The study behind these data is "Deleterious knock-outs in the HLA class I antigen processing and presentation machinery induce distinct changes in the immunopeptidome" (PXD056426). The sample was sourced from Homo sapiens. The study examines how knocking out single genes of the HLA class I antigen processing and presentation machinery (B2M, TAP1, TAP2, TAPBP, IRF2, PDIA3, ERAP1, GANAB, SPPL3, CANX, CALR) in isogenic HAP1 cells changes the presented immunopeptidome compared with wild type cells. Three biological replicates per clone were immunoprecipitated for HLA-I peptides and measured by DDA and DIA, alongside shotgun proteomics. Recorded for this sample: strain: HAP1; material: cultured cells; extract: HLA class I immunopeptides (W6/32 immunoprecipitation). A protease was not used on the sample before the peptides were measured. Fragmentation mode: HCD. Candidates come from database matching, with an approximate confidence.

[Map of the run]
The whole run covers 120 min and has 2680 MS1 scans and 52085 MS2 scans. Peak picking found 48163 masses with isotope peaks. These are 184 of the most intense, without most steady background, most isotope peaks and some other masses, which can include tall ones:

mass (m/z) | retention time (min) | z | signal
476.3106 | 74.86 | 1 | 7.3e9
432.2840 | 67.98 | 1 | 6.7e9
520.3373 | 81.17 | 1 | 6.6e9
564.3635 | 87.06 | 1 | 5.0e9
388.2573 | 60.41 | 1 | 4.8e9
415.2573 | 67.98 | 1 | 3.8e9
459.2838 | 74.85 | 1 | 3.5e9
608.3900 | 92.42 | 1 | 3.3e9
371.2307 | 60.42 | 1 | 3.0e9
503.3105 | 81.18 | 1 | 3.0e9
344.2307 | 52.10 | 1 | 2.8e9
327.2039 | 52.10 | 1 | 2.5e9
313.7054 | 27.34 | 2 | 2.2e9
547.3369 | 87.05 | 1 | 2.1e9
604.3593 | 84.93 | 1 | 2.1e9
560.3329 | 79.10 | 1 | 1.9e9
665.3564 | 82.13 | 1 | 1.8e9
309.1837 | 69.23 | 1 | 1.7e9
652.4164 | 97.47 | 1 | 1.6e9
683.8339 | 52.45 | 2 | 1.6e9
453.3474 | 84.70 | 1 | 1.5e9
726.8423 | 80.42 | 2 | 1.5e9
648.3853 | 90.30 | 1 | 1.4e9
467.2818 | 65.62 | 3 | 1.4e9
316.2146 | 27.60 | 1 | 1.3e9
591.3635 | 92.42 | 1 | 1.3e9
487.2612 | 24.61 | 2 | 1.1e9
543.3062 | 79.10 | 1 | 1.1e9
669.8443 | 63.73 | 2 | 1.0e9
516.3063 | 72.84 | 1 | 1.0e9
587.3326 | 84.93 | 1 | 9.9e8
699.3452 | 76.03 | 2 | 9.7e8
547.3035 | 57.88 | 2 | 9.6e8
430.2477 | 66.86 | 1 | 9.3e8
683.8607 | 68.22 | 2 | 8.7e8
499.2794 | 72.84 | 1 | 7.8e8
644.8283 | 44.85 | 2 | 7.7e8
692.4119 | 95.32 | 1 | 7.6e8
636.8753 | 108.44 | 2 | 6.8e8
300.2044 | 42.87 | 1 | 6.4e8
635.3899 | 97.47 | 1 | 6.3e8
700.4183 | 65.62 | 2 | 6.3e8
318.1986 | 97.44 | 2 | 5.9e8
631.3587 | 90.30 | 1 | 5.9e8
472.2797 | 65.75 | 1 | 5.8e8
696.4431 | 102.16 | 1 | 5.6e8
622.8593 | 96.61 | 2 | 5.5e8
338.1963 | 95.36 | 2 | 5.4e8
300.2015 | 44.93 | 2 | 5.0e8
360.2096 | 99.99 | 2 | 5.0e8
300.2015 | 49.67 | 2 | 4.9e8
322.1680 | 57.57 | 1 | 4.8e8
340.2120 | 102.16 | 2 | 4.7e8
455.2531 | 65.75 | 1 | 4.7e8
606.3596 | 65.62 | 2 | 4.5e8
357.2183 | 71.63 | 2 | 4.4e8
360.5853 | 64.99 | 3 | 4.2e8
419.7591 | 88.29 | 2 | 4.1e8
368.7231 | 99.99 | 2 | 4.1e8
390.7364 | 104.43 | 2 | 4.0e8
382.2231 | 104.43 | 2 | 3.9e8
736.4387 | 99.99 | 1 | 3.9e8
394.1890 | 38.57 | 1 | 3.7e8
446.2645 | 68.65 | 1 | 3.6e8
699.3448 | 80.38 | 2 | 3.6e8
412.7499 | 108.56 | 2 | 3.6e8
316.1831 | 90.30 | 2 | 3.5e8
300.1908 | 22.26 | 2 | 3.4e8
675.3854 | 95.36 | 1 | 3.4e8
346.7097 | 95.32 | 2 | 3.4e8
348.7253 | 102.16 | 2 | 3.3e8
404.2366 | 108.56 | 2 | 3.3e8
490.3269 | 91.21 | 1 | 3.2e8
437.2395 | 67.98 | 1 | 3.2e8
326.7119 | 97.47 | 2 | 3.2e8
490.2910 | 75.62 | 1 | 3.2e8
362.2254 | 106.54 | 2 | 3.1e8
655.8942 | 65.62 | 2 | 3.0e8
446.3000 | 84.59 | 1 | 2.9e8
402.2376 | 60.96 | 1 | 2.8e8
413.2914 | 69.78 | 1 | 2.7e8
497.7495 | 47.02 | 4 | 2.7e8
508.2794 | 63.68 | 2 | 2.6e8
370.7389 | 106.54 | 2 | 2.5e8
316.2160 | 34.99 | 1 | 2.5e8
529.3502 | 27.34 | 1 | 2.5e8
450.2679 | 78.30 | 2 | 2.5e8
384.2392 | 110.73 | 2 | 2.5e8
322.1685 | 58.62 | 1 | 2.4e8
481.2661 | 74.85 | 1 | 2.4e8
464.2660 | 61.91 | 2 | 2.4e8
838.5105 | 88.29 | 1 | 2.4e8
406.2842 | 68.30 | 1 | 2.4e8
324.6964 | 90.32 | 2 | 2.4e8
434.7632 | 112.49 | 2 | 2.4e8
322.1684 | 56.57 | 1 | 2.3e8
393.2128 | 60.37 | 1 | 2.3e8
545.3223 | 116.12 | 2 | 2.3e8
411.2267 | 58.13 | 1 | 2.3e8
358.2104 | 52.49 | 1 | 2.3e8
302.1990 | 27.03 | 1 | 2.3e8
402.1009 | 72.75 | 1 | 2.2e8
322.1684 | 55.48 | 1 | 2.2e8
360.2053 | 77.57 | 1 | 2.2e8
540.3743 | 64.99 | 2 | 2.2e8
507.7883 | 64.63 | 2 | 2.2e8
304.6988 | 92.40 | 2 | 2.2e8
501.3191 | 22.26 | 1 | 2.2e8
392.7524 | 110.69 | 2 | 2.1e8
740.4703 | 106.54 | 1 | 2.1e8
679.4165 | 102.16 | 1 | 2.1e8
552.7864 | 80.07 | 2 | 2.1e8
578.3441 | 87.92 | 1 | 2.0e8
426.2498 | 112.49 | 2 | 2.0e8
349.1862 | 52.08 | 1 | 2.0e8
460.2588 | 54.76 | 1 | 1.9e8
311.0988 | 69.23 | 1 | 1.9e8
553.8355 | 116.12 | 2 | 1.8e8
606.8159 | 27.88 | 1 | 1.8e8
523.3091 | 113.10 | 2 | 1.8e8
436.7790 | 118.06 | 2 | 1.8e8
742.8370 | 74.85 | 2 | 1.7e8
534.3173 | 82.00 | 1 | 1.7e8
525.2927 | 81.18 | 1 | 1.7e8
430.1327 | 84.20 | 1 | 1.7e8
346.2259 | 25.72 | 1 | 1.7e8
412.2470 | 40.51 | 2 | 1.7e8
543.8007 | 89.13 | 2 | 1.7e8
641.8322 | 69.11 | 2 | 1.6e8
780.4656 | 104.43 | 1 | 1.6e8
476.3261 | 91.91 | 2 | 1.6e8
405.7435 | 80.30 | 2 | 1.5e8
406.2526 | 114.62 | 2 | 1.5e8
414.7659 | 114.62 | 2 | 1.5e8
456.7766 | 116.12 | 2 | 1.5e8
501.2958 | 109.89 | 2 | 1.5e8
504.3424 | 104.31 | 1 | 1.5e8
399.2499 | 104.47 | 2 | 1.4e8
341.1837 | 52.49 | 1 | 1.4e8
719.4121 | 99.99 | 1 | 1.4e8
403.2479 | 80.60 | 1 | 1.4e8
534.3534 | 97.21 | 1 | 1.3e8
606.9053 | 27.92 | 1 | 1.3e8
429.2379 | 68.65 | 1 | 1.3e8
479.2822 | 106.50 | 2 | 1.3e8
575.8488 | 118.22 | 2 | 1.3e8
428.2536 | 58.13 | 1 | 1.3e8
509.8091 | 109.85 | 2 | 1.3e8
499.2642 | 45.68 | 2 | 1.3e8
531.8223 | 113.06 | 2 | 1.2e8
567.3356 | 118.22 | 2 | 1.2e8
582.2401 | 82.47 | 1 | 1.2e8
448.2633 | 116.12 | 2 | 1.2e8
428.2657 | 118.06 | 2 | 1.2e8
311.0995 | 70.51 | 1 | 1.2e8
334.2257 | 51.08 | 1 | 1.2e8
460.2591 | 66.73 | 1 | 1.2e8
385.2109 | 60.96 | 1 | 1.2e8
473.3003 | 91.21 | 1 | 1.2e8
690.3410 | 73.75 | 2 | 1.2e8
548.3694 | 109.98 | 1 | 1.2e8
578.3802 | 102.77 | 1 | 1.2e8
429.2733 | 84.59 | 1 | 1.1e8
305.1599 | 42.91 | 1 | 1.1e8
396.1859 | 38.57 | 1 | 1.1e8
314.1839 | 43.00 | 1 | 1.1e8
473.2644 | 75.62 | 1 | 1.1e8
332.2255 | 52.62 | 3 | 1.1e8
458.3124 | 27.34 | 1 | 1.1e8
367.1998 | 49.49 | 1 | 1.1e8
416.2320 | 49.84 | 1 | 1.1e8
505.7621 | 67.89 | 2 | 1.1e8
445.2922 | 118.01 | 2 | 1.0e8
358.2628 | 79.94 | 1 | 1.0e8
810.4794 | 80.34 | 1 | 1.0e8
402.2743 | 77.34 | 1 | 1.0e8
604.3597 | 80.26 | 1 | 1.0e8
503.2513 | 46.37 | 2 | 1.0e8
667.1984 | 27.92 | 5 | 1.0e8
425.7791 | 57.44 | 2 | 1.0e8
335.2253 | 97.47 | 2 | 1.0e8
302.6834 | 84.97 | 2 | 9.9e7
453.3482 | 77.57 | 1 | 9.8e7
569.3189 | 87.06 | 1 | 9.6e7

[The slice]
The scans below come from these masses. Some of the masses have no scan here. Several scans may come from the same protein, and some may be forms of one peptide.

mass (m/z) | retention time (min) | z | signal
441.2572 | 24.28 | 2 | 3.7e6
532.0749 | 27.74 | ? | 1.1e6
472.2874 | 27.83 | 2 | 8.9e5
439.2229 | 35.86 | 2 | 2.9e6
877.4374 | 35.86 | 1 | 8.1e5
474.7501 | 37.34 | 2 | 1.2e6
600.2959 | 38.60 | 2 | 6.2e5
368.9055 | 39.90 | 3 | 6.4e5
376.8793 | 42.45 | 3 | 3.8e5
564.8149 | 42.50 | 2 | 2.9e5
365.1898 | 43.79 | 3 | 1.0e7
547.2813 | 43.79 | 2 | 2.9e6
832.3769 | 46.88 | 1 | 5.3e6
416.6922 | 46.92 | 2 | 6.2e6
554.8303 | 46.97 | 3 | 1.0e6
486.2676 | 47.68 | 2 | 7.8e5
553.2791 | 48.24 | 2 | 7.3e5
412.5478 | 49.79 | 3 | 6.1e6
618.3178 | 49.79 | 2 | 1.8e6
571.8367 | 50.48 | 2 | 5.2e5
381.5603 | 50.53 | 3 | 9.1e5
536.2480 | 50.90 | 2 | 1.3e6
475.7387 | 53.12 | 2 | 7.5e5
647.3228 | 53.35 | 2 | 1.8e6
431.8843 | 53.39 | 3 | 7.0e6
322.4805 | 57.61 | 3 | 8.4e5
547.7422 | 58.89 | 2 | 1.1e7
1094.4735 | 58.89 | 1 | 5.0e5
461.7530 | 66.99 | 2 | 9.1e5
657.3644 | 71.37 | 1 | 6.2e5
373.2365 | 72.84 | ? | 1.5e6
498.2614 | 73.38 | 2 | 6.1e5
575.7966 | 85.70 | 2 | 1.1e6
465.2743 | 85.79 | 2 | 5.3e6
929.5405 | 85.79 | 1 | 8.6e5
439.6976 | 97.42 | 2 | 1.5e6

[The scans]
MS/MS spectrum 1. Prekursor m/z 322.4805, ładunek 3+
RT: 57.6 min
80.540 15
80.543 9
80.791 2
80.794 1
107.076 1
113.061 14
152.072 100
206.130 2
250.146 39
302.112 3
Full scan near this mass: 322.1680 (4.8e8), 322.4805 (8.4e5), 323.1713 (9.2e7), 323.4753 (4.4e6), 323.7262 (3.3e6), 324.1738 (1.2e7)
Interpretation: SQSSWSHF (tentative, 60%)
Ion assignments: y2(2+) = 152.072

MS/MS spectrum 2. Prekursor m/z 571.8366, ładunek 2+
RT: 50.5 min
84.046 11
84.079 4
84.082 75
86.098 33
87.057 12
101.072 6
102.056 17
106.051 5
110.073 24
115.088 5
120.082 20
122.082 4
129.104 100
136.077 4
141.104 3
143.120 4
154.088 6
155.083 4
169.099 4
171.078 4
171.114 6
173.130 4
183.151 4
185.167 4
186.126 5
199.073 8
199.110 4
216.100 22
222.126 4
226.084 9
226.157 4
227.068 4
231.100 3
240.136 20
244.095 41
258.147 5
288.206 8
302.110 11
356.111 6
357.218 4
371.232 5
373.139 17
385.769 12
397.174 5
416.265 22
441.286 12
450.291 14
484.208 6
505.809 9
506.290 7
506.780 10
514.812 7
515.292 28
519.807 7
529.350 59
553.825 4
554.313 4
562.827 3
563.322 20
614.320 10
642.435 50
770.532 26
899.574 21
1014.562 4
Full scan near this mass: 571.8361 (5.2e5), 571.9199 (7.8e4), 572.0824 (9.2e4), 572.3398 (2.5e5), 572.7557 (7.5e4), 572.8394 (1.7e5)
Interpretation: NEEKIIQRL (confident, 99%)
Ion assignments: imm(E-H2O) = 84.046 | imm(K-NH3) = 84.082 | imm(L/I) = 86.098 | a1 = 87.057 | imm(Q) = 101.072 | imm(E) = 102.056 | a2 = 216.100 | b2-H2O = 226.084 | b2-NH3 = 227.068 | internal EK-H2O = 240.136 | b2 = 244.095 | internal EK = 258.147 | y2 = 288.206 | b3-NH3 = 356.111 | internal EKI = 371.232 | b3 = 373.139 | y6(2+) = 385.769 | y3 = 416.265 | y7-H2O(2+) = 441.286 | y7(2+) = 450.291 | b4-NH3 = 484.208 | y8-H2O(2+) = 505.809 | b8(2+) = 506.290 | y8(2+) = 514.812 | y4 = 529.350 | precursor-H2O(2+) = 562.827 | precursor-NH3(2+) = 563.322 | b5 = 614.320 | y5 = 642.435 | y6 = 770.532 | y7 = 899.574

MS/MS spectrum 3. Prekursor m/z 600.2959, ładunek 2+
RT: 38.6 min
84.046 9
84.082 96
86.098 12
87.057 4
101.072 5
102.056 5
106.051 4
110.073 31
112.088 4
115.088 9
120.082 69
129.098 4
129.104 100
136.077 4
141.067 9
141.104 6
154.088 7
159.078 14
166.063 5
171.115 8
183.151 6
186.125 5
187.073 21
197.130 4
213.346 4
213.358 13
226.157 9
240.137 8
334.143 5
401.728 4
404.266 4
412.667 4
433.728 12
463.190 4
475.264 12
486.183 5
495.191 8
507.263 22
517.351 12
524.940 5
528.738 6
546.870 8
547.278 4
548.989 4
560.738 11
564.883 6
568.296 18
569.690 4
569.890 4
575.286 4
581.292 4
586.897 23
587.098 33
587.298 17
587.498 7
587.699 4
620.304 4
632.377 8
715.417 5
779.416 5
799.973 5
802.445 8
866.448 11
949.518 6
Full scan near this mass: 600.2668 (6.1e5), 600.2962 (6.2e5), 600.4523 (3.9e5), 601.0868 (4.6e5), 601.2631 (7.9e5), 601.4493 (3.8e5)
Interpretation: GEFSM(+15.99)DLRTK (confident, 99%)
Ion assignments: imm(E-H2O) = 84.046 | imm(K-NH3) = 84.082 | imm(L/I) = 86.098 | imm(E) = 102.056 | imm(R-NH3) = 112.088 | imm(F) = 120.082 | y1-H2O = 129.104 | a2 = 159.078 | b2 = 187.073 | b3 = 334.143 | y7-CH4SO(2+) = 401.728 | y3 = 404.266 | y7(2+) = 433.728 | internal SM(+15.99)DL = 463.190 | y8-CH4SO(2+) = 475.264 | y8(2+) = 507.263 | y4 = 517.351 | precursor-CH4SO(2+) = 568.296 | y5 = 632.377 | y6-CH4SO = 715.417 | y6 = 779.416 | y7-CH4SO = 802.445 | y7 = 866.448 | y8-CH4SO = 949.518

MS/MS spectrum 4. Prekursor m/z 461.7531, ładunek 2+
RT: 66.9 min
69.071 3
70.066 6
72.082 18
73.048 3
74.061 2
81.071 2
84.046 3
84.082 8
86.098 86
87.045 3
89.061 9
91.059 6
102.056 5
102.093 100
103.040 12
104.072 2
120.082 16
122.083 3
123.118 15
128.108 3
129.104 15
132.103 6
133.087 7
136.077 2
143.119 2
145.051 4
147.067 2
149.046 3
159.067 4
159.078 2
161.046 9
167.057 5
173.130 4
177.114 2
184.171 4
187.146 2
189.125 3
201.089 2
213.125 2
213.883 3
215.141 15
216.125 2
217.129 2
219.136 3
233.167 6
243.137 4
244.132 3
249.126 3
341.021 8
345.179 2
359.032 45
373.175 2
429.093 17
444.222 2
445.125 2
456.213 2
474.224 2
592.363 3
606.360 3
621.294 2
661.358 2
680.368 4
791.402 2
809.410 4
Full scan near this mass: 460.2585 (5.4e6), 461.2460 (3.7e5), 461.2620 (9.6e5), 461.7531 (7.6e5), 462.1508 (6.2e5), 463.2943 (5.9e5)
Interpretation: IEKTDFGI (doubtful, 25%); or LEQTYVGI (doubtful, 25%); or IEDKTFGL (doubtful, 10%)
Ion assignments for the leading candidate: imm(T) = 74.061 | imm(E-H2O) = 84.046 | imm(K-NH3) = 84.082 | imm(L/I) = 86.098 | imm(E) = 102.056 | imm(F) = 120.082 | y1 = 132.103 | y2 = 189.125 | a2 = 215.141 | b2 = 243.137 | internal KTD = 345.179 | internal EKTD = 474.224 | y6 = 680.368 | b7 = 791.402 | y7 = 809.410

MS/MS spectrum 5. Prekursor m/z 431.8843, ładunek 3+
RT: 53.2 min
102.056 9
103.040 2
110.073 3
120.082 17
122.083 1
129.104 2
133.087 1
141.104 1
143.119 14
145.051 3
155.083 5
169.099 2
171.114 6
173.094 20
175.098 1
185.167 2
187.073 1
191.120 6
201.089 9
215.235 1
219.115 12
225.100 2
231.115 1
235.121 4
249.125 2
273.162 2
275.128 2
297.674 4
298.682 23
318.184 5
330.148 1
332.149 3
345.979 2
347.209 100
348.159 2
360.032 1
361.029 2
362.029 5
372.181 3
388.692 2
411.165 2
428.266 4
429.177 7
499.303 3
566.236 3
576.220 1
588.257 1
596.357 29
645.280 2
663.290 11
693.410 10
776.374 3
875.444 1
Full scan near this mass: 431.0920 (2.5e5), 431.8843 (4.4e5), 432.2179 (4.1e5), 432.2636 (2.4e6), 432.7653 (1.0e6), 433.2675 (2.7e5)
Interpretation: AEFAVLPHHSEG (confident, 99%)
Ion assignments: imm(E) = 102.056 | imm(H) = 110.073 | imm(F) = 120.082 | a2 = 173.094 | y2-H2O = 187.073 | b2 = 201.089 | internal FAV = 318.184 | b3-H2O = 330.148 | y6(2+) = 332.149 | b3 = 348.159 | internal PHH = 372.181 | y7(2+) = 388.692 | y4-H2O = 411.165 | y4 = 429.177 | y5 = 566.236 | internal PHHSE = 588.257 | y6-H2O = 645.280 | y6 = 663.290 | y7 = 776.374 | y8 = 875.444

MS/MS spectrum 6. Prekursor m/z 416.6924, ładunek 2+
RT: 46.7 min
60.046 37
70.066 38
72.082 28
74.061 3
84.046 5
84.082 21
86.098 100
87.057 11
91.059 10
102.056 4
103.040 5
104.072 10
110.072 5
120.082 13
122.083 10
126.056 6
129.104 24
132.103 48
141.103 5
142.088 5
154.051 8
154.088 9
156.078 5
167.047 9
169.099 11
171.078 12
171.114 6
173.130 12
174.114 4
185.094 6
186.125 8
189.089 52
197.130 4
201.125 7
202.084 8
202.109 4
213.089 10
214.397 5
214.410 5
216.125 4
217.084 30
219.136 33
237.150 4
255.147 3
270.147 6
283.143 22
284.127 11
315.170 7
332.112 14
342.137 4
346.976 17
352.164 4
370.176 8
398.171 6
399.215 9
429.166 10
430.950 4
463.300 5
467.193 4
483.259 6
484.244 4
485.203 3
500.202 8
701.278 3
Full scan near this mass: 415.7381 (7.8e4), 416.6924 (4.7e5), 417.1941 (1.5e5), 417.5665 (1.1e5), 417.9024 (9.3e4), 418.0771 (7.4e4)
Interpretation: SEDPANSL (confident, 99%)
Ion assignments: a1 = 60.046 | imm(P) = 70.066 | imm(E-H2O) = 84.046 | imm(L/I) = 86.098 | imm(N) = 87.057 | imm(E) = 102.056 | y1 = 132.103 | internal PA-CO = 141.103 | internal PA = 169.099 | internal DP-CO = 185.094 | a2 = 189.089 | y2-H2O = 201.125 | internal NS = 202.084 | internal DP = 213.089 | b2 = 217.084 | y2 = 219.136 | internal PAN = 283.143 | internal DPA = 284.127 | y3-H2O = 315.170 | b3 = 332.112 | internal EDP = 342.137 | internal PANS = 370.176 | internal DPAN = 398.171 | b4 = 429.166 | y5-H2O = 483.259 | y5-NH3 = 484.244 | b5 = 500.202 | b7 = 701.278

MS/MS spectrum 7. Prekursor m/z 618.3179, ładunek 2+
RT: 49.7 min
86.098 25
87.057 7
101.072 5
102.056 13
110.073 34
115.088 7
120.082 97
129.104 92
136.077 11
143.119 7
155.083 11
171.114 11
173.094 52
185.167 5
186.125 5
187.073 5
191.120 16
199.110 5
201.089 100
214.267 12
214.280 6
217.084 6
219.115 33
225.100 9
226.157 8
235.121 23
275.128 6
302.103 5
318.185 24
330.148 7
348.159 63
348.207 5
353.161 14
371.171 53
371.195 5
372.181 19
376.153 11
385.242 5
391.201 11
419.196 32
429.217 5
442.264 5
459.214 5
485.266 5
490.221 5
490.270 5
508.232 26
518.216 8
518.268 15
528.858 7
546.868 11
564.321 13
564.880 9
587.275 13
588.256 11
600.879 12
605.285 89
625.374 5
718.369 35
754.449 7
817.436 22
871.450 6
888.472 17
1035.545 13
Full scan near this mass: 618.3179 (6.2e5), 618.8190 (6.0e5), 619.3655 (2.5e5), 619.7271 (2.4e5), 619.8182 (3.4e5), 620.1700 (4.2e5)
Against scan 5, this peptide measures about 58.01 Da lighter. Shared peaks include scan 5's b2 and b3. Shifted by that mass: scan 5's y4 to 371.171 (y3 here), y5 to 508.232 (y4 here), y6 to 605.285 (y5 here), y7 to 718.369 (y6 here), y8 to 817.436 (y7 here).
Interpretation: AEFAVLPHHSE-(-0.98) (confident, 99%)
Ion assignments: imm(L/I) = 86.098 | imm(E) = 102.056 | imm(H) = 110.073 | imm(F) = 120.082 | internal AV-CO = 143.119 | internal AV = 171.114 | a2 = 173.094 | internal FA-CO = 191.120 | b2 = 201.089 | internal FA = 219.115 | internal HS = 225.100 | internal PH = 235.121 | internal HH = 275.128 | internal FAV = 318.185 | b3-H2O = 330.148 | b3 = 348.159 | internal LPH = 348.207 | y3-H2O = 353.161 | y3 = 371.171 | internal PHH = 372.181 | a4 = 391.201 | b4 = 419.196 | internal PHHS = 459.214 | internal LPHH = 485.266 | y4-H2O = 490.221 | a5 = 490.270 | y4 = 508.232 | b5 = 518.268 | y5-H2O = 587.275 | y5 = 605.285 | y6 = 718.369 | y7 = 817.436 | y8 = 888.472 | y9 = 1035.545

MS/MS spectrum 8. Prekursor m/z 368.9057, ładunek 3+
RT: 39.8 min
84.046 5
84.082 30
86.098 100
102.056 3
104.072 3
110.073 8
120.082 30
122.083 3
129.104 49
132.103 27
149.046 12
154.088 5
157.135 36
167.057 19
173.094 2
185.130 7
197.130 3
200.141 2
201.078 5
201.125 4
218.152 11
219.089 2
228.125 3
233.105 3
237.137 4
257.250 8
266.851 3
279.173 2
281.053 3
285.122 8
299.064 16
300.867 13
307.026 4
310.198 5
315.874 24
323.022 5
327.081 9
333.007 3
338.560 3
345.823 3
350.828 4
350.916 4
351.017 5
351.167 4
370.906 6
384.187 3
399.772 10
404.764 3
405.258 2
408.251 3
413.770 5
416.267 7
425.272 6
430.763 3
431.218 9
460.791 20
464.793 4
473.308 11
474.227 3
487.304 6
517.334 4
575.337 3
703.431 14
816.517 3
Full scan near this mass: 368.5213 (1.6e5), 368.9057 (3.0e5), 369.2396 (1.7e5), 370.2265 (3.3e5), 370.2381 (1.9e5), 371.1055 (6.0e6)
Interpretation: RVSKKNIFL (leaning, 65%)
Ion assignments: imm(K-NH3) = 84.082 | imm(L/I) = 86.098 | b2-NH3(2+) = 120.082 | y1 = 132.103 | y2 = 279.173 | b7-H2O(2+) = 404.764 | b7-NH3(2+) = 405.258 | b7(2+) = 413.770 | y7-H2O(2+) = 416.267 | y7(2+) = 425.272 | b8(2+) = 487.304

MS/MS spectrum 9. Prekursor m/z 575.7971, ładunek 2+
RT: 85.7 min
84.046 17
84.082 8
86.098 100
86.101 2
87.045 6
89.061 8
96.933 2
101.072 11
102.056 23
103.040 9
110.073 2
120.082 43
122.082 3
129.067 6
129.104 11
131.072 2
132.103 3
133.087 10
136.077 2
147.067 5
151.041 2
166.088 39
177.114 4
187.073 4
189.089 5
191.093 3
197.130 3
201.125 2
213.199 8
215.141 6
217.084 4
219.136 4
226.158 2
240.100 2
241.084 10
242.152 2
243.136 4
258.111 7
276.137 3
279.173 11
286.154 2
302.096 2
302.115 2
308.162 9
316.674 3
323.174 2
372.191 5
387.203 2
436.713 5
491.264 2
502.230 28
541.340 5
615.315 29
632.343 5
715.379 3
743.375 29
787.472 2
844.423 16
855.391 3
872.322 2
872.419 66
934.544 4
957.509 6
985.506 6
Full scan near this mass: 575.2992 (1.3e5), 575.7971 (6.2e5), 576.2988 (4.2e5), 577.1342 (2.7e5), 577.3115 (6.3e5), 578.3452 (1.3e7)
Interpretation: RETDLQELF (confident, 98%)
Ion assignments: imm(E-H2O) = 84.046 | imm(L/I) = 86.098 | imm(Q) = 101.072 | imm(E) = 102.056 | imm(F) = 120.082 | y1 = 166.088 | internal TD-CO = 189.089 | internal EL-CO = 215.141 | internal TD = 217.084 | internal QE-H2O = 240.100 | internal LQ = 242.152 | internal EL = 243.136 | internal QE = 258.111 | y2 = 279.173 | b2 = 286.154 | b5(2+) = 308.162 | b6(2+) = 372.191 | b3 = 387.203 | b7(2+) = 436.713 | b4 = 502.230 | b5 = 615.315 | a6 = 715.379 | b6 = 743.375 | a7 = 844.423 | b7-NH3 = 855.391 | b7 = 872.419 | a8 = 957.509 | b8 = 985.506

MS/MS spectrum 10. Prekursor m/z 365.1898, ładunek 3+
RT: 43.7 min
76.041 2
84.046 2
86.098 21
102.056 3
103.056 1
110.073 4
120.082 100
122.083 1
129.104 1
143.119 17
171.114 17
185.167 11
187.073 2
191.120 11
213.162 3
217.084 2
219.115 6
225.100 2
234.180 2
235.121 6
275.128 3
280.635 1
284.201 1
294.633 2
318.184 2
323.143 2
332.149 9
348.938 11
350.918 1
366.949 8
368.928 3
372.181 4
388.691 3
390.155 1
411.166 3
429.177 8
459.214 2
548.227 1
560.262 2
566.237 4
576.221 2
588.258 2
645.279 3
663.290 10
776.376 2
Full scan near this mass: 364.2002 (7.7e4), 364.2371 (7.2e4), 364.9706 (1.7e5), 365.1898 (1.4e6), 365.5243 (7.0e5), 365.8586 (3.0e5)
Compared with scan 5, this peptide measures about 200.08 Da lighter. Recurring here: that scan's y4, y5, y6, y6(2+), y7 and y7(2+).
Interpretation: FAVLPHHSEG (confident, 99%)
Ion assignments: y1 = 76.041 | imm(E-H2O) = 84.046 | imm(L/I) = 86.098 | imm(E) = 102.056 | imm(H) = 110.073 | imm(F) = 120.082 | internal AV-CO = 143.119 | internal AV = 171.114 | internal VL-CO = 185.167 | y2-H2O = 187.073 | a2 = 191.120 | internal VL = 213.162 | internal SE = 217.084 | b2 = 219.115 | internal HS = 225.100 | internal PH = 235.121 | internal HH = 275.128 | internal AVL = 284.201 | b3 = 318.184 | y6-H2O(2+) = 323.143 | y6(2+) = 332.149 | internal PHH = 372.181 | y7(2+) = 388.691 | y4-H2O = 411.166 | y4 = 429.177 | internal PHHS = 459.214 | y5-H2O = 548.227 | y5 = 566.237 | internal PHHSE = 588.258 | y6-H2O = 645.279 | y6 = 663.290 | y7 = 776.376

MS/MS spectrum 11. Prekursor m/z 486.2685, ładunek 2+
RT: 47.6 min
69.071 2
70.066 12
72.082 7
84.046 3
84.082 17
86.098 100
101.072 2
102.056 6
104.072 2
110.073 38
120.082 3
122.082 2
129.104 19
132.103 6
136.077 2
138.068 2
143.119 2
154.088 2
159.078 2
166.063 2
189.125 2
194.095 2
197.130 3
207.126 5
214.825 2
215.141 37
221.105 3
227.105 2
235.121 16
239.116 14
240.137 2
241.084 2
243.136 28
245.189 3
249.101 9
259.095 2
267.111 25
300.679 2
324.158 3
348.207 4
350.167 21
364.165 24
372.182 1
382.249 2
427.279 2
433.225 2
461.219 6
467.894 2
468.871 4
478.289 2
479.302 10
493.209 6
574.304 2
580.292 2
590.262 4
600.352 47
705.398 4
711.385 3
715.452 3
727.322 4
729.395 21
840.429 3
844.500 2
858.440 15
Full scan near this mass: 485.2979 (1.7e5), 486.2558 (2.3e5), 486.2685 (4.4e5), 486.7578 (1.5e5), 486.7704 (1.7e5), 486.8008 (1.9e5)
Interpretation: IEEPRTGGL (confident, 99%)
Ion assignments: imm(P) = 70.066 | imm(E-H2O) = 84.046 | imm(L/I) = 86.098 | imm(E) = 102.056 | y1 = 132.103 | internal TG = 159.078 | y2 = 189.125 | a2 = 215.141 | internal EP = 227.105 | internal EE-H2O = 241.084 | b2 = 243.136 | internal EE = 259.095 | y6(2+) = 300.679 | b3 = 372.182 | y6 = 600.352 | y7-H2O = 711.385 | y7 = 729.395 | b8 = 840.429 | y8 = 858.440

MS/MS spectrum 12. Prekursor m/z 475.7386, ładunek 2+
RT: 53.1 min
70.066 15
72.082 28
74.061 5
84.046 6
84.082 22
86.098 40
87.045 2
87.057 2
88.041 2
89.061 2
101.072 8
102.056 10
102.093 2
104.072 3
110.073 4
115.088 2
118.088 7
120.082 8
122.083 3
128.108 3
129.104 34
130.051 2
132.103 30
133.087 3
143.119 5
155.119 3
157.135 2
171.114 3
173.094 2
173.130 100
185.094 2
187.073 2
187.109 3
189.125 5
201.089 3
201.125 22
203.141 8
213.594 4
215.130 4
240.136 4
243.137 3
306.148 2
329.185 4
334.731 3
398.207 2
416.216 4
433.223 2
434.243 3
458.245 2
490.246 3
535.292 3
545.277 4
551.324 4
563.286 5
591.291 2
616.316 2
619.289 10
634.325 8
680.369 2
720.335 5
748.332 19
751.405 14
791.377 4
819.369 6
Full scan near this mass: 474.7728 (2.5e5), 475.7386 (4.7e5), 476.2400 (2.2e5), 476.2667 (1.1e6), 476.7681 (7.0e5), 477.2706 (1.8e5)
Interpretation: REFGEEAL (confident, 99%)
Ion assignments: imm(E-H2O) = 84.046 | imm(L/I) = 86.098 | imm(E) = 102.056 | imm(F) = 120.082 | y1 = 132.103 | y2 = 203.141 | b3 = 433.223 | b4 = 490.246 | a5 = 591.291 | b5 = 619.289 | a6 = 720.335 | b6 = 748.332 | a7 = 791.377 | b7 = 819.369

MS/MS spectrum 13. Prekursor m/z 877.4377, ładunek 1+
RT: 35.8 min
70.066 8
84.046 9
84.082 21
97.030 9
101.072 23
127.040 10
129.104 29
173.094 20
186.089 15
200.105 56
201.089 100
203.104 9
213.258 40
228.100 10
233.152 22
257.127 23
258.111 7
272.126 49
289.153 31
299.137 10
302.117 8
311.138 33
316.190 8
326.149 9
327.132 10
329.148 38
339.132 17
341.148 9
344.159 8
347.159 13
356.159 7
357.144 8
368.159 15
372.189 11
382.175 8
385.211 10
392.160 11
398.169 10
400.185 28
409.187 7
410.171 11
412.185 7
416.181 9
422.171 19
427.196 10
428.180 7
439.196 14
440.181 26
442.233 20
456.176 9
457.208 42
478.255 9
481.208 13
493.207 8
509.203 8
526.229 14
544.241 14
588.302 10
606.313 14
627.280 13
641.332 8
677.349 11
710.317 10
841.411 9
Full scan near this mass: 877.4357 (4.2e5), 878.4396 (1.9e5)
Interpretation: AEAQGSTTL (confident, 99%)
Ion assignments: imm(E-H2O) = 84.046 | imm(Q) = 101.072 | a2 = 173.094 | b2 = 201.089 | y2 = 233.152 | internal AQG = 257.127 | b3 = 272.126 | internal EAQ-H2O = 311.138 | y3-H2O = 316.190 | internal EAQ = 329.148 | internal AQGS = 344.159 | internal GSTT = 347.159 | a4 = 372.189 | b4-H2O = 382.175 | b4 = 400.185 | b5-H2O = 439.196 | b5-NH3 = 440.181 | b5 = 457.208 | y5 = 478.255 | b6-H2O = 526.229 | b6 = 544.241 | y6-H2O = 588.302 | y6 = 606.313 | b7-H2O = 627.280 | y7 = 677.349

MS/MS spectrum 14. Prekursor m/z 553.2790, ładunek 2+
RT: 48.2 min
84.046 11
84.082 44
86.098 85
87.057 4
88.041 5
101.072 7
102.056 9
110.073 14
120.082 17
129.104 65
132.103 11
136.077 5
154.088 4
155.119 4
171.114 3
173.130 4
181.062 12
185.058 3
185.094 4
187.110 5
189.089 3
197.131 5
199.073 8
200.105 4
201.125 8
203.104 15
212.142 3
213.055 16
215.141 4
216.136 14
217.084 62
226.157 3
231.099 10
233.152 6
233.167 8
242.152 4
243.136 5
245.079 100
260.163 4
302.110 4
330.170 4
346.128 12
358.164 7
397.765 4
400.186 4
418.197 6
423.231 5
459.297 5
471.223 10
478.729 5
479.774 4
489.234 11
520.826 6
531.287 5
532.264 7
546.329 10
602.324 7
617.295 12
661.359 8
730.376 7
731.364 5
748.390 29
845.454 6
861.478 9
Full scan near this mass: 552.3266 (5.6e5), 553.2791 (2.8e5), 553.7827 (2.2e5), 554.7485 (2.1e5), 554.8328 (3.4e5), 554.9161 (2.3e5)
Interpretation: DEISDSKAQL (confident, 99%)
Ion assignments: imm(E-H2O) = 84.046 | imm(K-NH3) = 84.082 | imm(L/I) = 86.098 | a1 = 88.041 | imm(Q) = 101.072 | imm(E) = 102.056 | y1 = 132.103 | internal IS-CO = 173.130 | internal AQ = 200.105 | internal IS = 201.125 | internal SK = 216.136 | a2 = 217.084 | y2-H2O = 242.152 | y2-NH3 = 243.136 | b2 = 245.079 | y2 = 260.163 | a3 = 330.170 | b3 = 358.164 | internal SDSK = 418.197 | y4 = 459.297 | b9-H2O(2+) = 478.729 | y5 = 546.329 | y6 = 661.359 | y7-H2O = 730.376 | y7-NH3 = 731.364 | y7 = 748.390 | y8 = 861.478

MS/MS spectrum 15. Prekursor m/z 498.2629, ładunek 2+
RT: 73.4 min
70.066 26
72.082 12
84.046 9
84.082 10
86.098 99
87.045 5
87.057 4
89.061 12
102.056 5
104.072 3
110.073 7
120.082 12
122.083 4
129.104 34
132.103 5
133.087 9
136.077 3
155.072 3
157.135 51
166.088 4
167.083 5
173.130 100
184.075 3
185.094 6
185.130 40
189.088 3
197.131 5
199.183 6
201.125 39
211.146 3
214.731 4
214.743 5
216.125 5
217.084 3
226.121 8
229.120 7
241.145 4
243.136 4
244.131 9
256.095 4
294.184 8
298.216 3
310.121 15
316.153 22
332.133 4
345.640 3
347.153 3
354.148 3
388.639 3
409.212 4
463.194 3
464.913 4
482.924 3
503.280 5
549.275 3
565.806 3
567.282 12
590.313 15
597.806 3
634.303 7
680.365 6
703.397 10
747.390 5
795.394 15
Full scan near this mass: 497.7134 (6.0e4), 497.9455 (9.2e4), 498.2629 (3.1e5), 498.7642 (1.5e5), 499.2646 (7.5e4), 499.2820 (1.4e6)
Interpretation: SLDLGTDKF (confident, 99%)
Ion assignments: imm(K-NH3) = 84.082 | imm(L/I) = 86.098 | imm(F) = 120.082 | y1 = 166.088 | a2 = 173.130 | internal TD-CO = 189.088 | b2 = 201.125 | internal TD = 217.084 | internal LD = 229.120 | internal DK = 244.131 | y2 = 294.184 | b3 = 316.153 | y3 = 409.212 | y5-H2O = 549.275 | y5 = 567.282 | y6 = 680.365 | y7 = 795.394

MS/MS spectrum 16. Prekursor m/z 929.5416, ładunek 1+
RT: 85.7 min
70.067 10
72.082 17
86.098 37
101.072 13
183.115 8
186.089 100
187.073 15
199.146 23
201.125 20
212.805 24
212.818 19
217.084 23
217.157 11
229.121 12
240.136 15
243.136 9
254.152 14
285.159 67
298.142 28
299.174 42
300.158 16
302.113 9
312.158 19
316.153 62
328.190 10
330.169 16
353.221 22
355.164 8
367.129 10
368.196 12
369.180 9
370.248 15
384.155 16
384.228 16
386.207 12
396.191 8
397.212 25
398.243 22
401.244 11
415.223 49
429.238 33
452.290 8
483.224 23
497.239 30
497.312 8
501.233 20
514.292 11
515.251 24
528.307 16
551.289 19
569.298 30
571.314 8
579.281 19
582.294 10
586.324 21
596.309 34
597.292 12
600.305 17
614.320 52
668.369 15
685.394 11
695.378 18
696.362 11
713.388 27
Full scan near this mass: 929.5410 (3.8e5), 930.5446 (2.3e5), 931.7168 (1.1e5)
Interpretation: GQISEVVVV (confident, 99%)
Ion assignments: imm(V) = 72.082 | imm(L/I) = 86.098 | imm(Q) = 101.072 | b2 = 186.089 | y2-H2O = 199.146 | y2 = 217.157 | internal SEV-H2O = 298.142 | b3 = 299.174 | internal ISE-H2O = 312.158 | internal SEV = 316.153 | internal EVV = 328.190 | internal ISE = 330.169 | b4-H2O = 368.196 | b4-NH3 = 369.180 | b4 = 386.207 | internal SEVV = 415.223 | internal ISEV = 429.238 | b5-H2O = 497.239 | b5 = 515.251 | a6 = 586.324 | b6-H2O = 596.309 | b6-NH3 = 597.292 | b6 = 614.320 | a7 = 685.394 | b7-H2O = 695.378 | b7-NH3 = 696.362 | b7 = 713.388

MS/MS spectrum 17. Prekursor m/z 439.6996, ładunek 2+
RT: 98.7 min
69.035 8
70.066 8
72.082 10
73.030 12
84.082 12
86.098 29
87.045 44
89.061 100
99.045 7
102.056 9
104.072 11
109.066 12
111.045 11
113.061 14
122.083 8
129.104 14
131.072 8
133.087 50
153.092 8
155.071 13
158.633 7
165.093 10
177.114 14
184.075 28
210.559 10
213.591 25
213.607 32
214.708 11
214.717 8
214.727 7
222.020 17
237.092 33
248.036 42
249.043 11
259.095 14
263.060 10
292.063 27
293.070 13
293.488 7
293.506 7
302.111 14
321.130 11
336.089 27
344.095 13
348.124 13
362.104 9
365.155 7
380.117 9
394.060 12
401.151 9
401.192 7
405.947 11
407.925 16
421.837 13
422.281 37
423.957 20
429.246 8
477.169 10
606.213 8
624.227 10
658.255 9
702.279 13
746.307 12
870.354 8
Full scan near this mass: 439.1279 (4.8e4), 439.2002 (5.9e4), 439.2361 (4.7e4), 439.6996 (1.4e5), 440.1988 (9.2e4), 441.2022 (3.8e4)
Interpretation: not identified

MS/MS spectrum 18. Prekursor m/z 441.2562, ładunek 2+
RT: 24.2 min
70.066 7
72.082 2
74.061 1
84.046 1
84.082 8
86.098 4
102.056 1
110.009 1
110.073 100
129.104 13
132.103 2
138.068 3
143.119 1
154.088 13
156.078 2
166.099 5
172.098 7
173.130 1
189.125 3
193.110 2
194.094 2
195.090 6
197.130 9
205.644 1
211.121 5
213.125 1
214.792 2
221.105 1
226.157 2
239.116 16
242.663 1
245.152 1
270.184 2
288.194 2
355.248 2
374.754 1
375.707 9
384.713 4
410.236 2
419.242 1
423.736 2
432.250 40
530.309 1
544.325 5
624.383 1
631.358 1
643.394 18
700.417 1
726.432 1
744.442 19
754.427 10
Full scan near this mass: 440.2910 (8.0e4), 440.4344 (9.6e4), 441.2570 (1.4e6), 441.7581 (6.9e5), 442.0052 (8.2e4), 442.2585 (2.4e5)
Interpretation: HTVGRAAGL (confident, 99%)
Ion assignments: imm(V) = 72.082 | imm(T) = 74.061 | imm(L/I) = 86.098 | imm(H) = 110.073 | y1 = 132.103 | y2 = 189.125 | a2 = 211.121 | b2-H2O = 221.105 | b2 = 239.116 | b8(2+) = 375.707 | precursor-H2O(2+) = 432.250 | y6 = 544.325 | y7 = 643.394 | y8-H2O = 726.432 | y8 = 744.442

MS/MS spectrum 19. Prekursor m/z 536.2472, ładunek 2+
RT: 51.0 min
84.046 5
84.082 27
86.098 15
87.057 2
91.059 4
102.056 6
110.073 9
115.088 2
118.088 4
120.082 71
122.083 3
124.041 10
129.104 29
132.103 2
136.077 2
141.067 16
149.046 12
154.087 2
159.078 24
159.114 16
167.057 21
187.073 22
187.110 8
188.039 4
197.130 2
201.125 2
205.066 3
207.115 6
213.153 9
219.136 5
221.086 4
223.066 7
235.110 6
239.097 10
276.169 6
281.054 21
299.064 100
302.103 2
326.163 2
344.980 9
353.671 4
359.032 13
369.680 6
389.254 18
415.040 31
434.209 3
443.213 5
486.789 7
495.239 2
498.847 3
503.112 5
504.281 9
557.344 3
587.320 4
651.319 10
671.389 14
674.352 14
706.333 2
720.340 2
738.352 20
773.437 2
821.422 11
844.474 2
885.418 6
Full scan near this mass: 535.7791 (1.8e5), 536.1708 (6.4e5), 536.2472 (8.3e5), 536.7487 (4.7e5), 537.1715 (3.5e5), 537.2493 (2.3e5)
Relative to scan 3, the neutral mass is about 128.10 Da lighter. The peaks in common include scan 3's b2. Moved by the same mass: that scan's y3 to 276.169 (y2 here), y4 to 389.254 (y3 here), y5 to 504.281 (y4 here), y6 to 651.319 (y5 here), y7 to 738.352 (y6 here).
Interpretation: GEFSM(+15.99)DLRT (confident, 99%)
Ion assignments: imm(E-H2O) = 84.046 | imm(L/I) = 86.098 | y1-H2O = 102.056 | imm(F) = 120.082 | a2 = 159.078 | b2 = 187.073 | y2 = 276.169 | y5(2+) = 326.163 | y6(2+) = 369.680 | y3 = 389.254 | y7-H2O(2+) = 434.209 | y7(2+) = 443.213 | y4 = 504.281 | y5-CH4SO = 587.320 | y5 = 651.319 | y6-CH4SO = 674.352 | y6-H2O = 720.340 | y6 = 738.352 | y7-CH4SO = 821.422 | y7 = 885.418

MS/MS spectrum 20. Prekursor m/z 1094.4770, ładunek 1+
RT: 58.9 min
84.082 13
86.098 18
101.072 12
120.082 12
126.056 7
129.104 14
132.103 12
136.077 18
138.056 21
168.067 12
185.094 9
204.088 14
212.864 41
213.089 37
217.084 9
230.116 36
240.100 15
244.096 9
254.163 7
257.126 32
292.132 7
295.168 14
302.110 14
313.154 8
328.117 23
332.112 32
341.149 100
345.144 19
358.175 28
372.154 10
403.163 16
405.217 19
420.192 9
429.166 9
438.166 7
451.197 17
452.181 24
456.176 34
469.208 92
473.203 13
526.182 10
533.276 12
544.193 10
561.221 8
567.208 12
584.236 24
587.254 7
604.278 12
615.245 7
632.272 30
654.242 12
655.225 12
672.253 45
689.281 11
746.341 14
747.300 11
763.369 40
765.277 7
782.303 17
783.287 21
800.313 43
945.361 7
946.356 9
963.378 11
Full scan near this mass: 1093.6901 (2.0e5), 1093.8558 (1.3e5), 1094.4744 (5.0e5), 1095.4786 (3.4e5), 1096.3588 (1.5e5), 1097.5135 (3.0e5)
Interpretation: SEDPDQQYL (confident, 99%)
Ion assignments: imm(L/I) = 86.098 | imm(Q) = 101.072 | y1 = 132.103 | imm(Y) = 136.077 | b2 = 217.084 | y2 = 295.168 | internal DPD = 328.117 | b3 = 332.112 | internal PDQ = 341.149 | internal DQQ = 372.154 | y3-H2O = 405.217 | internal QQY = 420.192 | b4 = 429.166 | internal DPDQ = 456.176 | internal PDQQ = 469.208 | b5-H2O = 526.182 | y4-H2O = 533.276 | b5 = 544.193 | internal PDQQY = 632.272 | b6-H2O = 654.242 | b6-NH3 = 655.225 | b6 = 672.253 | y6-NH3 = 746.341 | y6 = 763.369 | b7-H2O = 782.303 | b7-NH3 = 783.287 | b7 = 800.313 | b8-H2O = 945.361 | b8-NH3 = 946.356 | b8 = 963.378

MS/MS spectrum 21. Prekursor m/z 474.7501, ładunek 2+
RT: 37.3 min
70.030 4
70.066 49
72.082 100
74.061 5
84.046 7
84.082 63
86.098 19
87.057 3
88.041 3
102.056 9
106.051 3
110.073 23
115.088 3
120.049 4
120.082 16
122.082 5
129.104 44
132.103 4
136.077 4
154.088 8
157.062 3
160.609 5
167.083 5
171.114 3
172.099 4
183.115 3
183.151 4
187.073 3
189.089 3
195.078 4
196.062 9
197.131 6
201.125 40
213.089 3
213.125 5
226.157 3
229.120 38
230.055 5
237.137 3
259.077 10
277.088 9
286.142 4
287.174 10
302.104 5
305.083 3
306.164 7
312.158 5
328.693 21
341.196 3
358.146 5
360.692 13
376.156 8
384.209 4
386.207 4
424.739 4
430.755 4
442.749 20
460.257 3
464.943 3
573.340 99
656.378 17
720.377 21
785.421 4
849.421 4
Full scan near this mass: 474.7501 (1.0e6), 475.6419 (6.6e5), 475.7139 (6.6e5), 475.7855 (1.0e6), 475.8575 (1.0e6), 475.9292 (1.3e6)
Interpretation: VEM(+15.99)PSRTL (confident, 98%)
Ion assignments: imm(P) = 70.066 | imm(V) = 72.082 | imm(T) = 74.061 | imm(E-H2O) = 84.046 | imm(L/I) = 86.098 | imm(E) = 102.056 | y1 = 132.103 | a2 = 201.125 | b2 = 229.120 | internal EM(+15.99)-H2O = 259.077 | internal EM(+15.99) = 277.088 | y5(2+) = 287.174 | b3-CH4SO = 312.158 | y6-CH4SO(2+) = 328.693 | internal PSR = 341.196 | b3-H2O = 358.146 | y6(2+) = 360.692 | b3 = 376.156 | precursor-CH4SO(2+) = 442.749 | y5 = 573.340 | y6-CH4SO = 656.378 | y6 = 720.377 | y7-CH4SO = 785.421 | y7 = 849.421

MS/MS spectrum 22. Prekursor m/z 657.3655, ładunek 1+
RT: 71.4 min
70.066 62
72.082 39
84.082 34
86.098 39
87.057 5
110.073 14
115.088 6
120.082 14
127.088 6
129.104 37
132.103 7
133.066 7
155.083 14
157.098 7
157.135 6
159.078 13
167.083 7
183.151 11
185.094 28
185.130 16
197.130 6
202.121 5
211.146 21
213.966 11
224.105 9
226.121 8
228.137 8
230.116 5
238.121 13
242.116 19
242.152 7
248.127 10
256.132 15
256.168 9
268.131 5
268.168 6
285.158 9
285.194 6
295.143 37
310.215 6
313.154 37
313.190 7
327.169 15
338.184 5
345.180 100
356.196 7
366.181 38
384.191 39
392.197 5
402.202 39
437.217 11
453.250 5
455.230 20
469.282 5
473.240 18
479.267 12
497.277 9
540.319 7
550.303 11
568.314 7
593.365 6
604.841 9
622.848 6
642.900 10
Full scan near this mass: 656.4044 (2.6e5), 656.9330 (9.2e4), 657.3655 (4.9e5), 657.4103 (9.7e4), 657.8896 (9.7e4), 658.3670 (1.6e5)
Interpretation: LAAGPSAA (fairly confident, 95%); or GPSAAALA (doubtful, 5%)
Ion assignments for the leading candidate: imm(P) = 70.066 | imm(L/I) = 86.098 | internal GP-CO = 127.088 | internal GP = 155.083 | internal PS-CO = 157.098 | a2 = 157.135 | internal SA = 159.078 | internal PS-H2O = 167.083 | internal PS = 185.094 | b2 = 185.130 | internal GPS-H2O = 224.105 | internal AGP = 226.121 | y3-H2O = 230.116 | internal PSA-H2O = 238.121 | internal GPS = 242.116 | y3 = 248.127 | internal PSA = 256.132 | b3 = 256.168 | a4 = 285.194 | internal AGPS = 313.154 | b4 = 313.190 | y4-H2O = 327.169 | y4 = 345.180 | y5-H2O = 384.191 | y5 = 402.202 | y6-H2O = 455.230 | a6 = 469.282 | y6 = 473.240 | b6-H2O = 479.267 | b6 = 497.277 | a7 = 540.319 | b7-H2O = 550.303 | b7 = 568.314

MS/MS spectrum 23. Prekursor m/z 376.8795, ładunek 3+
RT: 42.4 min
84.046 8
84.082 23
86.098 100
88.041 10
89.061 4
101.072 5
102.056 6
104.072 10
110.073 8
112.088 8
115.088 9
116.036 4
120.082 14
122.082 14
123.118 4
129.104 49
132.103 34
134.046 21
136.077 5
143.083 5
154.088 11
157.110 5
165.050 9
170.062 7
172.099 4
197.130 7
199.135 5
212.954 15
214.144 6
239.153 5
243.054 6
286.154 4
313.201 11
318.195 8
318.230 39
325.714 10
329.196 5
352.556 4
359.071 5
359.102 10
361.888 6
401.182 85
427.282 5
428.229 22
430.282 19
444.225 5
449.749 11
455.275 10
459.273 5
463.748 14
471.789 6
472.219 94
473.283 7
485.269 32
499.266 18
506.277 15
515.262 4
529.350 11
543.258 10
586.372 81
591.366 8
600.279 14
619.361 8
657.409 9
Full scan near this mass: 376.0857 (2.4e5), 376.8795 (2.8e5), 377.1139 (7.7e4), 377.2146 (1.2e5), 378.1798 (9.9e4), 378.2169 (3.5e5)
Interpretation: REDAARAIAGV (fairly confident, 90%)
Ion assignments: imm(E-H2O) = 84.046 | imm(L/I) = 86.098 | imm(D) = 88.041 | imm(E) = 102.056 | imm(R-NH3) = 112.088 | internal AA-CO = 115.088 | internal AA = 143.083 | b2 = 286.154 | b3 = 401.182 | a4 = 444.225 | b4 = 472.219 | b10(2+) = 506.277 | a5 = 515.262 | b5 = 543.258 | y6 = 586.372 | y7 = 657.409

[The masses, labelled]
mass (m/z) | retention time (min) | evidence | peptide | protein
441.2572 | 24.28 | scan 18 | HTVGRAAGL | NPW
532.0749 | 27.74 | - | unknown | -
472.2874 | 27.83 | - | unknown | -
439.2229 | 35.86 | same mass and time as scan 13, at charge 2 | AEAQGSTTL | NUP210
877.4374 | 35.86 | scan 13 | AEAQGSTTL | NUP210
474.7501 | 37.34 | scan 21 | VEM(+15.99)PSRTL | RIMS4
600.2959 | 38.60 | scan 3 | GEFSM(+15.99)DLRTK | PFN1
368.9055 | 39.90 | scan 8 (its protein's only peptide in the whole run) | RVSKKNIFL (uncertain) | ADAR, if the peptide is right (rests on one peptide)
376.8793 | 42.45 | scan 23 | REDAARAIAGV | EIF3G
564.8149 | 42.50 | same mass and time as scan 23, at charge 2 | REDAARAIAGV | EIF3G
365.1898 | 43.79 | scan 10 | FAVLPHHSEG | FRAS1
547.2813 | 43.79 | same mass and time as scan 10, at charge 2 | FAVLPHHSEG | FRAS1
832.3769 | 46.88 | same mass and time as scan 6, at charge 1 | SEDPANSL | ITM2A
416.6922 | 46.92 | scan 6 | SEDPANSL | ITM2A
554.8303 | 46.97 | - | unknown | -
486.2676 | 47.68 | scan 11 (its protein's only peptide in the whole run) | IEEPRTGGL | PIGT (rests on one peptide)
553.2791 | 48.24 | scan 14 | DEISDSKAQL | VPS35
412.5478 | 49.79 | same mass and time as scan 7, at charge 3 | AEFAVLPHHSE-(-0.98) | FRAS1
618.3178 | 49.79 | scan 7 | AEFAVLPHHSE-(-0.98) | FRAS1
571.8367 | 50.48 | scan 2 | NEEKIIQRL | PPP6R3
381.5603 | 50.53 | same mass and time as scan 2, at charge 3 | NEEKIIQRL | PPP6R3
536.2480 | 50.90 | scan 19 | GEFSM(+15.99)DLRT | PFN1
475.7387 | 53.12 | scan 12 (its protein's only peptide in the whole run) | REFGEEAL | NUDT9 (rests on one peptide)
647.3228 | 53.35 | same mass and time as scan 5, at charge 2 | AEFAVLPHHSEG | FRAS1
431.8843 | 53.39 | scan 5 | AEFAVLPHHSEG | FRAS1
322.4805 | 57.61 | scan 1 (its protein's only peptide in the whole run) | SQSSWSHF (uncertain) | ICMT, if the peptide is right (rests on one peptide)
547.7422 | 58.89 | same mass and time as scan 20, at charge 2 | SEDPDQQYL | VPS35
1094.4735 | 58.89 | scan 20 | SEDPDQQYL | VPS35
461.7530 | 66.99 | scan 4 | IEKTDFGI (only a guess) | -
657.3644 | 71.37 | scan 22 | LAAGPSAA | NUP210
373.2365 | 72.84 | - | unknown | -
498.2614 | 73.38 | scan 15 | SLDLGTDKF | DDX1
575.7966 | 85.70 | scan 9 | RETDLQELF | EIF3G
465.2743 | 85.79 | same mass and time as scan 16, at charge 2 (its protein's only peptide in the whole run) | GQISEVVVV | CIRBP (rests on one peptide)
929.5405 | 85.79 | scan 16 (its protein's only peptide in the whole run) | GQISEVVVV | CIRBP (rests on one peptide)
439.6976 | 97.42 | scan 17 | unknown | -

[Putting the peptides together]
- Scans 3 and 19: 2 peptides of Profilin-1 (PFN1, P07737). These scans cover residues 82-91 of its 140 residues.
- Scans 5, 7 and 10: 3 peptides of Extracellular matrix organizing protein FRAS1 (FRAS1, Q86XX4). These scans cover residues 15-26 of its 4008 residues.
- Scans 9 and 23: 2 peptides of Eukaryotic translation initiation factor 3 subunit G (EIF3G, O75821). These scans cover residues 251-259 and 290-300 of its 320 residues.
- Scans 13 and 22: 2 peptides of Nuclear pore membrane glycoprotein 210 (NUP210, Q8TEM1). These scans cover residues 17-24 and 612-620 of its 1887 residues.
- Scans 14 and 20: 2 peptides of Vacuolar protein sorting-associated protein 35 (VPS35, Q96QK1). These scans cover residues 500-508 and 616-625 of its 796 residues.